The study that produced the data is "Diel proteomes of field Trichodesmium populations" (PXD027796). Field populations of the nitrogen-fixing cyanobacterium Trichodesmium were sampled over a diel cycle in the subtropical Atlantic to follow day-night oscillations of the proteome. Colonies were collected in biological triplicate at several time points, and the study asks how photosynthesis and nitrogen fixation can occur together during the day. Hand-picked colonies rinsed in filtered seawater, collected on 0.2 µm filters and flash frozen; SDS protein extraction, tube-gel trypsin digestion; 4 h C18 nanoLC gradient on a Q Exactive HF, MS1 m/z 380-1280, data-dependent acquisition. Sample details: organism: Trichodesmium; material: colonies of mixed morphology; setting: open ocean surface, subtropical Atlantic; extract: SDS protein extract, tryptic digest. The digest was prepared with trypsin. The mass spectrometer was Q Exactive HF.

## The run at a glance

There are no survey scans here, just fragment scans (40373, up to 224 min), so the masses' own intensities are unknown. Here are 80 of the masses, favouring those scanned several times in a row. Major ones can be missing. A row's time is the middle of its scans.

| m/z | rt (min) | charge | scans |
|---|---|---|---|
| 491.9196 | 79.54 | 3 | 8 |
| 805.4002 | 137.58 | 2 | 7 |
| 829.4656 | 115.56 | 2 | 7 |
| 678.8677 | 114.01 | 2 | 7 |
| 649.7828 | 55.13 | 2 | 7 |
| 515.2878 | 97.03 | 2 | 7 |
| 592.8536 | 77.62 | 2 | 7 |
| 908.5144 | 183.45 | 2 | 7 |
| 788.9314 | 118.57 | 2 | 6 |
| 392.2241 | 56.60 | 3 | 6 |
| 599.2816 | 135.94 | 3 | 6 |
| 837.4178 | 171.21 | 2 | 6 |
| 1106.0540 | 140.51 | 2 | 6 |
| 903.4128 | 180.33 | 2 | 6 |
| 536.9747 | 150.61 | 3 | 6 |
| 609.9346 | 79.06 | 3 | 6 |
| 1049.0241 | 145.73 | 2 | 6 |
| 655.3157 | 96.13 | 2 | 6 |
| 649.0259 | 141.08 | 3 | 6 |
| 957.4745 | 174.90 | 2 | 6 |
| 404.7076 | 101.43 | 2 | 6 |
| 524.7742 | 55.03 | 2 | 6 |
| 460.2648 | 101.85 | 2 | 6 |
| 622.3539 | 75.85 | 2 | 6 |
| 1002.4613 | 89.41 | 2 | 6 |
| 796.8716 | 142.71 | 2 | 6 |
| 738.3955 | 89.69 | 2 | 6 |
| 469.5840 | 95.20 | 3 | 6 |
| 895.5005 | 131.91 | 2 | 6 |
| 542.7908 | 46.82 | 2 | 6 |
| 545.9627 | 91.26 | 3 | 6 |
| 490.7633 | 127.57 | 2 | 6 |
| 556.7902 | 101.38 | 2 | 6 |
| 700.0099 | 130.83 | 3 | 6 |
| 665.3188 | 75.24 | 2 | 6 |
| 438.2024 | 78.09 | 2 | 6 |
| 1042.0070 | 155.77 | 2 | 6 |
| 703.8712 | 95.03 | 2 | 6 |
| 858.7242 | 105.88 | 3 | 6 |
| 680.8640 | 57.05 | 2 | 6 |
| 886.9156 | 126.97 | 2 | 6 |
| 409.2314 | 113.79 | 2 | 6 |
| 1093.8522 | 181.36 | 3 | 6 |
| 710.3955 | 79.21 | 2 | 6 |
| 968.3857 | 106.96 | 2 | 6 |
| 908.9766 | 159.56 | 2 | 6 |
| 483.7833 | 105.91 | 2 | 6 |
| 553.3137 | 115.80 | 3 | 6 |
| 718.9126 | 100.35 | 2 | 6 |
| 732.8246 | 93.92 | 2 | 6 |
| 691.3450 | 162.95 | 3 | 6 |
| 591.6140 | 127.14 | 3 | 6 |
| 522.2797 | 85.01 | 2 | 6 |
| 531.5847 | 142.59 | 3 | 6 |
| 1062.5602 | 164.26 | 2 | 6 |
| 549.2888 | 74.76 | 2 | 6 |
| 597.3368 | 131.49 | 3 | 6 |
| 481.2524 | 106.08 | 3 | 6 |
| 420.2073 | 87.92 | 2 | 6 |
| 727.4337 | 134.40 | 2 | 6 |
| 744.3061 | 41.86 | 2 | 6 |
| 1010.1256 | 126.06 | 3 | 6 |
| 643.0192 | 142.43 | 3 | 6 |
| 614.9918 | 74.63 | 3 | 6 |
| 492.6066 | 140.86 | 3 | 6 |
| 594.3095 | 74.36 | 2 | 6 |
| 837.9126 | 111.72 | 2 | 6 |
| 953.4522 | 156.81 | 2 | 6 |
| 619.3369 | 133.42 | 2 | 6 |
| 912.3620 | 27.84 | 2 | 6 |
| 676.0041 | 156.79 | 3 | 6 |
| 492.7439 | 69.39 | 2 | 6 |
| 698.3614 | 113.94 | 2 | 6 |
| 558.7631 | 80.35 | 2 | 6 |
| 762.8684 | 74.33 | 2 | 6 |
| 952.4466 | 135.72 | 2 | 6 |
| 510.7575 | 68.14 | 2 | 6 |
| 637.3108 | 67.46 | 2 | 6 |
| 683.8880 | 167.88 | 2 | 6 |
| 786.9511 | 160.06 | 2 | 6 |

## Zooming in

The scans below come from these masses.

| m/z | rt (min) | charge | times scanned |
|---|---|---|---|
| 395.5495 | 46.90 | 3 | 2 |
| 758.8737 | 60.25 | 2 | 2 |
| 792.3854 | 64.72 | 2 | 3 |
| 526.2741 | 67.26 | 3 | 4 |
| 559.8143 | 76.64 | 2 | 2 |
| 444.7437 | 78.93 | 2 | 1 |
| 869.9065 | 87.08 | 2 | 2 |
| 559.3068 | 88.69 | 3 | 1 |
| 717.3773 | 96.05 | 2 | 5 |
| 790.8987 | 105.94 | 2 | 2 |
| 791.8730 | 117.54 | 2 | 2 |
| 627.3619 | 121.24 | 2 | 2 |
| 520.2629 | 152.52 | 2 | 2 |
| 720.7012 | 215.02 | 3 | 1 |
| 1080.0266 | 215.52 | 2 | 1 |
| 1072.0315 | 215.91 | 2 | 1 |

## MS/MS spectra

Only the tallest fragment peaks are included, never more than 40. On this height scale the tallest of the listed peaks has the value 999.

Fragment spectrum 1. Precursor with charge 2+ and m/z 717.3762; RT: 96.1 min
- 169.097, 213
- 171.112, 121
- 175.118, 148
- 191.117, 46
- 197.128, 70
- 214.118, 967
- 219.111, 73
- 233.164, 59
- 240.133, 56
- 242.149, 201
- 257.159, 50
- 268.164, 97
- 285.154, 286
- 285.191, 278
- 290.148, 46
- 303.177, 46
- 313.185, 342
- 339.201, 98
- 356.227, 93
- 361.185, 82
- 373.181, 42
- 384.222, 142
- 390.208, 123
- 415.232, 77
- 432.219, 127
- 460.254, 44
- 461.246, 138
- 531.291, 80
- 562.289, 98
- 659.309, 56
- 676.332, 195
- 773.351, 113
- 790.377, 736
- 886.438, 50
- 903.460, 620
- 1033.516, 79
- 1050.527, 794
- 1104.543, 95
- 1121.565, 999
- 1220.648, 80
Interpretation: AAAVAFINNTASQR
Certainty: 0.99
Not ruled out: none
Fragment assignments:
internal AV 171.112
y1+ 175.118
internal AF-CO 191.117
b3+ 214.118
internal AF 219.111
internal AAV 242.149
a4+ 285.191
y2+ 303.177
b4+ 313.185
a5+ 356.227
y3-NH3+ 373.181
b5+ 384.222
y3+ 390.208
y4+ 461.246
b6+ 531.291
y5+ 562.289
y6-NH3+ 659.309
y6+ 676.332
y7-NH3+ 773.351
y7+ 790.377
y8-NH3+ 886.438
y8+ 903.460
y9+ 1050.527
y10-NH3+ 1104.543
y10+ 1121.565

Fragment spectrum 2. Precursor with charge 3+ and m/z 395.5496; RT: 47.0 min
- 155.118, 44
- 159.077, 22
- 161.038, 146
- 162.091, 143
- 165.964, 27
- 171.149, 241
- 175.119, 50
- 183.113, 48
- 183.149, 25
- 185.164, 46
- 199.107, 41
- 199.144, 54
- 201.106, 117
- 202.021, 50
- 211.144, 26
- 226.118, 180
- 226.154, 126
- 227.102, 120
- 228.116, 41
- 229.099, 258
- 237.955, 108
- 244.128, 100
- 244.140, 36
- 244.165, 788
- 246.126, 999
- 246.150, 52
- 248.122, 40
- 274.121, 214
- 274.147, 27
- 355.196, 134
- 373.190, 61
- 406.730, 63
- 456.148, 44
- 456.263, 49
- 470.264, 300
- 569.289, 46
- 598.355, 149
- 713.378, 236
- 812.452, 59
Interpretation: C[Carbamidomethyl]IVVDKPEPK
Certainty: 0.99
Not ruled out: none
Fragment assignments:
internal VV-CO 171.149
internal PE-CO 199.107
internal VV 199.144
y2-H2O+ 226.154
internal PE 227.102
internal DK 244.128
y2+ 244.165
a2+ 246.126
b2+ 274.121
y3-H2O+ 355.196
b3+ 373.190
y7++ 406.730
y8++ 456.263
y4+ 470.264
y5+ 598.355
y6+ 713.378
y7+ 812.452

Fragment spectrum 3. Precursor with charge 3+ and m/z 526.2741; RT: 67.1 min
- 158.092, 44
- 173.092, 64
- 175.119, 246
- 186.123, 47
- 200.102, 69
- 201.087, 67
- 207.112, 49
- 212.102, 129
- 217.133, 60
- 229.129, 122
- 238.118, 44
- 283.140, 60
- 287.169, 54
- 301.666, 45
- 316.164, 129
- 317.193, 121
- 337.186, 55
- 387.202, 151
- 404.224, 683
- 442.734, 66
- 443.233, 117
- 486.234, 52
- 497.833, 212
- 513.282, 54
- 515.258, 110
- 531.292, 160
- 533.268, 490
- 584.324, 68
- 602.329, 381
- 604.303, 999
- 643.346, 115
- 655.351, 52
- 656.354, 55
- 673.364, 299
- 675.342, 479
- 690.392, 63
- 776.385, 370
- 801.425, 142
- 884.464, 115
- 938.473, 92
Interpretation: KGTPFAAQTAAESAAR
Certainty: 0.99
Not ruled out: none
Fragment assignments:
y1-NH3+ 158.092
internal TA 173.092
y1+ 175.119
b2+ 186.123
internal AQ 200.102
internal AE 201.087
y2-NH3+ 229.129
b3+ 287.169
b6++ 301.666
internal PFA 316.164
y3+ 317.193
b7++ 337.186
y4-NH3+ 387.202
y4+ 404.224
b9-H2O++ 442.734
b5-H2O+ 513.282
y5-H2O+ 515.258
b5+ 531.292
y5+ 533.268
b6-H2O+ 584.324
b6+ 602.329
y6+ 604.303
b7-H2O+ 655.351
b7+ 673.364
y7+ 675.342
y8+ 776.385
b8+ 801.425
b9-H2O+ 884.464

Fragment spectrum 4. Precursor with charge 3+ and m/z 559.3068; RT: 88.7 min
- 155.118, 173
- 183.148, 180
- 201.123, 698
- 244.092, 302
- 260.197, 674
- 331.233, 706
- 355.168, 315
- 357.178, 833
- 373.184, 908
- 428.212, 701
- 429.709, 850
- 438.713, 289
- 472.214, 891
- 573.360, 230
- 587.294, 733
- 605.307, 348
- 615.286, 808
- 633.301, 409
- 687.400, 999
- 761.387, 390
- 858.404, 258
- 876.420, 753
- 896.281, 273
Interpretation: ESRPYKDINELAIK
Certainty: 0.99
Not ruled out: none
Fragment assignments:
internal NE 244.092
y2+ 260.197
y3+ 331.233
b3-H2O+ 355.168
internal INE 357.178
b3+ 373.184
internal NELA 428.212
b7-H2O++ 429.709
b7++ 438.713
y5+ 573.360
a5+ 605.307
b5-H2O+ 615.286
b5+ 633.301
y6+ 687.400
b6+ 761.387
b7-H2O+ 858.404
b7+ 876.420

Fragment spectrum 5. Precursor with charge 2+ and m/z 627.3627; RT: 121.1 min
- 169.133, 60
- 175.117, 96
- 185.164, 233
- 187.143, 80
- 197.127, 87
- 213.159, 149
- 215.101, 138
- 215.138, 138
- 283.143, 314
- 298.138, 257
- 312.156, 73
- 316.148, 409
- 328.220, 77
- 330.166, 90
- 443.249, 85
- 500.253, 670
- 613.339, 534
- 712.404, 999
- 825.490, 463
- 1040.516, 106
Interpretation: VDTLIVIPNNR
Certainty: 0.99
Not ruled out: none
Fragment assignments:
y1+ 175.117
internal IV-CO 185.164
internal TL-CO 187.143
internal TL-H2O 197.127
internal IV 213.159
b2+ 215.101
internal TL 215.138
b3-H2O+ 298.138
internal DTL-H2O 312.156
b3+ 316.148
internal TLI 328.220
internal DTL 330.166
internal DTLI 443.249
y4+ 500.253
y5+ 613.339
y6+ 712.404
y7+ 825.490

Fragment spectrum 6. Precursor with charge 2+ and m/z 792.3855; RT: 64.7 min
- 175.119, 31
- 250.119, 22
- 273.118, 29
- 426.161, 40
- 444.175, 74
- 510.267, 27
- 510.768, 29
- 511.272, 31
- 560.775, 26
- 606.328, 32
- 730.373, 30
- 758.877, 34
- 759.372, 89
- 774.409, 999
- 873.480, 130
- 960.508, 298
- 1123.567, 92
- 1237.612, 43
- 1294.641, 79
Interpretation: STTGNYSVPAATGTTR
Certainty: 0.99
Not ruled out: none
Fragment assignments:
y1+ 175.119
internal TGN 273.118
b5-NH3+ 444.175
y6+ 606.328
y8+ 774.409
y9+ 873.480
y10+ 960.508
y11+ 1123.567
y12+ 1237.612
y13+ 1294.641

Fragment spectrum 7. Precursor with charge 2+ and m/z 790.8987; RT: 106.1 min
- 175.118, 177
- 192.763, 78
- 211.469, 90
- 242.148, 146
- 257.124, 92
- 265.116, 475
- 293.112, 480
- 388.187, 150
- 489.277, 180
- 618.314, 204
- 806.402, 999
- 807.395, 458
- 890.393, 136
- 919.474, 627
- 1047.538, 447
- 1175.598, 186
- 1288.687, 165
Interpretation: EYLQQLSTESVQR
Certainty: 0.99
Not ruled out: none
Fragment assignments:
y1+ 175.118
internal LQ 242.148
internal QQ 257.124
a2+ 265.116
b2+ 293.112
b3-H2O+ 388.187
y4+ 489.277
y5+ 618.314
y7+ 806.402
y8+ 919.474
y9+ 1047.538
y10+ 1175.598
y11+ 1288.687

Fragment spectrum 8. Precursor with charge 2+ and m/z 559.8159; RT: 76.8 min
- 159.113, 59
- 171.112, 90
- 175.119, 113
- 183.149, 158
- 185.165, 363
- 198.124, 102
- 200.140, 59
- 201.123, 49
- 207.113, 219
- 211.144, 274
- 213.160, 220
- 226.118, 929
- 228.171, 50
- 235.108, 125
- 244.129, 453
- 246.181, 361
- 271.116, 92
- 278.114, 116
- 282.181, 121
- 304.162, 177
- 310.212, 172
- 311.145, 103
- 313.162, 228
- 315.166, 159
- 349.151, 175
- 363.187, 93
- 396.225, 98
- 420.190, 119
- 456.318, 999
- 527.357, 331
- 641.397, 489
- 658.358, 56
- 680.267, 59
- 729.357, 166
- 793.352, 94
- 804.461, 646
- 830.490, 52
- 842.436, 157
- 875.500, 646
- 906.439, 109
Interpretation: not identified

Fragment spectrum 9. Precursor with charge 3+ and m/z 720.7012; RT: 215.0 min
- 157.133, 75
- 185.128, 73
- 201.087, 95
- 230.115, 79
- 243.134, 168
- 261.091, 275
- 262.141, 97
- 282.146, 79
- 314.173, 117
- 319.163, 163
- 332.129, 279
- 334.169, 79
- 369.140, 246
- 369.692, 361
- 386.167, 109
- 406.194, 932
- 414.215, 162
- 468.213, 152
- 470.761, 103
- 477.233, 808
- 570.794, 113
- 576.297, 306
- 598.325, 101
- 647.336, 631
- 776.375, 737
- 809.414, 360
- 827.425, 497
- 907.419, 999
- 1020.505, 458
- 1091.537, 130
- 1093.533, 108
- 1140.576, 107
Interpretation: QADAVLSAALEAIMEAVASGDK
Certainty: 0.99
Not ruled out: none
Fragment assignments:
internal AL-CO 157.133
internal AL 185.128
internal EA 201.087
y5-H2O++ 230.115
internal LE 243.134
internal ME 261.091
y2+ 262.141
internal ALE 314.173
y3+ 319.163
internal MEA 332.129
b4-NH3+ 369.140
b4+ 386.167
y4+ 406.194
b5-NH3+ 468.213
y5+ 477.233
y6+ 576.297
b6+ 598.325
y7+ 647.336
y8+ 776.375
b9-H2O+ 809.414
b9+ 827.425
y9+ 907.419
y10+ 1020.505
y11+ 1091.537
b12+ 1140.576

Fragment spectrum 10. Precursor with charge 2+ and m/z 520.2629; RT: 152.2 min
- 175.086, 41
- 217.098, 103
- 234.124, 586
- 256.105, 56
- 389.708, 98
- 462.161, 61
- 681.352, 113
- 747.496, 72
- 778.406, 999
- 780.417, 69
Interpretation: NFKKMEDK
Certainty: 0.85
Not ruled out: something unlisted (0.15)
Fragment assignments:
a2+ 234.124
y6++ 389.708
b6+ 778.406

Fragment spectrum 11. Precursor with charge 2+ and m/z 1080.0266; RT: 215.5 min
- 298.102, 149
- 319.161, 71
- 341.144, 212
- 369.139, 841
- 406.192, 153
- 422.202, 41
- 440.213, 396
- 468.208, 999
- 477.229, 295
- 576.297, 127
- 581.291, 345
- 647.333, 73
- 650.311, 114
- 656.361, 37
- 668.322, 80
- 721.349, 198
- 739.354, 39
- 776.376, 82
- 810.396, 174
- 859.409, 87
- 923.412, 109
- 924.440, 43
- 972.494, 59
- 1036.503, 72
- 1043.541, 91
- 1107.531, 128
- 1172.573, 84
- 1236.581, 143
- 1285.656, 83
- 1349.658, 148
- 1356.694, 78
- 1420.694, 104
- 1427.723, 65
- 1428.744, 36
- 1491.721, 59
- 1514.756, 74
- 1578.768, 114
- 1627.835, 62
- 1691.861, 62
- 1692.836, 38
Relative to scan 9, the neutral mass is about 1.04 Da lighter. Shared peaks include that scan's y3+, y4+, y5+, y6+, y7+ and y8+.
Interpretation: [Gln->pyro-Glu]-QADAVLSAALEAIM[Oxidation]EAVASGDK
Certainty: 0.99
Not ruled out: none
Fragment assignments:
b3+ 298.102
y3+ 319.161
a4+ 341.144
b4+ 369.139
y4+ 406.192
a5+ 440.213
b5+ 468.208
y5+ 477.229
y6+ 576.297
b6+ 581.291
y7+ 647.333
b7-H2O+ 650.311
b7+ 668.322
b8-H2O+ 721.349
b8+ 739.354
y8+ 776.376
b9+ 810.396
y9-CH4SO+ 859.409
y9+ 923.412
y10-CH4SO+ 972.494
y10+ 1036.503
y11+ 1107.531
y12-CH4SO+ 1172.573
y12+ 1236.581
y13-CH4SO+ 1285.656
y13+ 1349.658
y14-CH4SO+ 1356.694
y14+ 1420.694
y15+ 1491.721
y16-CH4SO+ 1514.756
y16+ 1578.768
y17+ 1691.861

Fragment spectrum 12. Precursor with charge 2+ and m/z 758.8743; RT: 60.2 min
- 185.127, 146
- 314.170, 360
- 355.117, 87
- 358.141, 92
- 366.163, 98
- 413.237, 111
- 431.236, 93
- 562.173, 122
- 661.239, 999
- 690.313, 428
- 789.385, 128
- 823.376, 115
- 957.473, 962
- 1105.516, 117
Interpretation: IAEVM[Oxidation]PAVGSDQQR
Certainty: 0.99
Not ruled out: none
Fragment assignments:
b2+ 185.127
b3+ 314.170
b4+ 413.237
y3+ 431.236
y6+ 690.313
y7+ 789.385
y9+ 957.473

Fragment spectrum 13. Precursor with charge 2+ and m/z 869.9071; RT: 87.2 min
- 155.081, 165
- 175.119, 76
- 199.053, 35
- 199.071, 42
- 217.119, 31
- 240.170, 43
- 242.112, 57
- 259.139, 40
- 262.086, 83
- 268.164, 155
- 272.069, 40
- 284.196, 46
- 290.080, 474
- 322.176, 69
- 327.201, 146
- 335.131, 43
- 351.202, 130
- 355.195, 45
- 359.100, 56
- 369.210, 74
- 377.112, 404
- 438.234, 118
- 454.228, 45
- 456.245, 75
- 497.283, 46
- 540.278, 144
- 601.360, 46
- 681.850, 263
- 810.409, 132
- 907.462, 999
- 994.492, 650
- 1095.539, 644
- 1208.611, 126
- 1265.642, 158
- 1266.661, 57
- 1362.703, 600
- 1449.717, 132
Interpretation: C[Carbamidomethyl]ESPGLTSPGGGVYTTR
Certainty: 0.99
Not ruled out: none
Fragment assignments:
internal PG 155.081
y1+ 175.119
internal SPG 242.112
y2-NH3+ 259.139
a2+ 262.086
internal PGL 268.164
b2-H2O+ 272.069
b2+ 290.080
internal SPGL 355.195
b3-H2O+ 359.100
internal PGLT 369.210
b3+ 377.112
y9++ 454.228
internal PGLTS 456.245
y4+ 540.278
y14++ 681.850
y8+ 810.409
y9+ 907.462
y10+ 994.492
y11+ 1095.539
y12+ 1208.611
y13+ 1265.642
y14+ 1362.703
y15+ 1449.717

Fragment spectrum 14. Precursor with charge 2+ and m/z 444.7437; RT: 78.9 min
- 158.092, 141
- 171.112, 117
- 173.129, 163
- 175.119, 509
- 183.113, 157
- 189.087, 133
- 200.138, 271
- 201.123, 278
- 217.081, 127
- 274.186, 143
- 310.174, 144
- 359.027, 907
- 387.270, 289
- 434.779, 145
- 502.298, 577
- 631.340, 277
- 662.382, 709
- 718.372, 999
Interpretation: not identified

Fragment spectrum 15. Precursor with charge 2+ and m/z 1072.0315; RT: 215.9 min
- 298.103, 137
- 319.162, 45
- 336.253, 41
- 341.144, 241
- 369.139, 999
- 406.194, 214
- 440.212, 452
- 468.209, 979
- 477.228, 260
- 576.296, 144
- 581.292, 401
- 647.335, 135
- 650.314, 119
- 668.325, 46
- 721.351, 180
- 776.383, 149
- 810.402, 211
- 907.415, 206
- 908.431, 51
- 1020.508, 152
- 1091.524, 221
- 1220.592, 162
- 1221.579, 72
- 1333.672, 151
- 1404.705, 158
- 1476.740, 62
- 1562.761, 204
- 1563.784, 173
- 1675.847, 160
Relative to scan 11, the neutral mass is about 15.99 Da lighter. The peaks in common include scan 11's b7+, b9+, y3+, y4+, y5+, y6+, y7+ and y8+. Shifted by that mass: that scan's y9+ to 907.415, y10+ to 1020.508, y11+ to 1091.524, y12+ to 1220.592, y13+ to 1333.672.
Interpretation: [Gln->pyro-Glu]-QADAVLSAALEAIMEAVASGDK
Certainty: 0.99
Not ruled out: none
Fragment assignments:
b3+ 298.103
y3+ 319.162
a4+ 341.144
b4+ 369.139
y4+ 406.194
a5+ 440.212
b5+ 468.209
y5+ 477.228
y6+ 576.296
b6+ 581.292
y7+ 647.335
b7-H2O+ 650.314
b7+ 668.325
b8-H2O+ 721.351
y8+ 776.383
b9+ 810.402
y9+ 907.415
y10+ 1020.508
y11+ 1091.524
y12+ 1220.592
y13+ 1333.672
y14+ 1404.705
y16+ 1562.761
y17+ 1675.847

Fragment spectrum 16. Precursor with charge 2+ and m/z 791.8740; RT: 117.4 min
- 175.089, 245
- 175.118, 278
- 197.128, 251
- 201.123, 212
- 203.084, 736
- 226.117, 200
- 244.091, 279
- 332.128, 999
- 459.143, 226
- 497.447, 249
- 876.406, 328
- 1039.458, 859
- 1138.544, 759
Interpretation: AMEIVYSDQELER
Certainty: 0.99
Not ruled out: none
Fragment assignments:
a2+ 175.089
y1+ 175.118
b2+ 203.084
internal DQ 244.091
b3+ 332.128
y7+ 876.406
y8+ 1039.458
y9+ 1138.544

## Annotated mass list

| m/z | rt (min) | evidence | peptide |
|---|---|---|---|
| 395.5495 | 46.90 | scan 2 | C[Carbamidomethyl]IVVDKPEPK |
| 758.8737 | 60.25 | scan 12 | IAEVM[Oxidation]PAVGSDQQR |
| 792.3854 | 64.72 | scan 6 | STTGNYSVPAATGTTR |
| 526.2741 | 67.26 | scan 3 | KGTPFAAQTAAESAAR |
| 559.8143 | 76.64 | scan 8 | no label |
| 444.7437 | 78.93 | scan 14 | no label |
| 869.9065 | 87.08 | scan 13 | C[Carbamidomethyl]ESPGLTSPGGGVYTTR |
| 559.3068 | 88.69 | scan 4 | ESRPYKDINELAIK |
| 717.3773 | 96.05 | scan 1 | AAAVAFINNTASQR |
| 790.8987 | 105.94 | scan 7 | EYLQQLSTESVQR |
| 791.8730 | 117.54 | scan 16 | AMEIVYSDQELER |
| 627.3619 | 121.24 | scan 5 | VDTLIVIPNNR |
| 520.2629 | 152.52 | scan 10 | NFKKMEDK |
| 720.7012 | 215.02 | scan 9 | QADAVLSAALEAIMEAVASGDK |
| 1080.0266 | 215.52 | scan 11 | [Gln->pyro-Glu]-QADAVLSAALEAIM[Oxidation]EAVASGDK |
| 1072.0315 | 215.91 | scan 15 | [Gln->pyro-Glu]-QADAVLSAALEAIMEAVASGDK |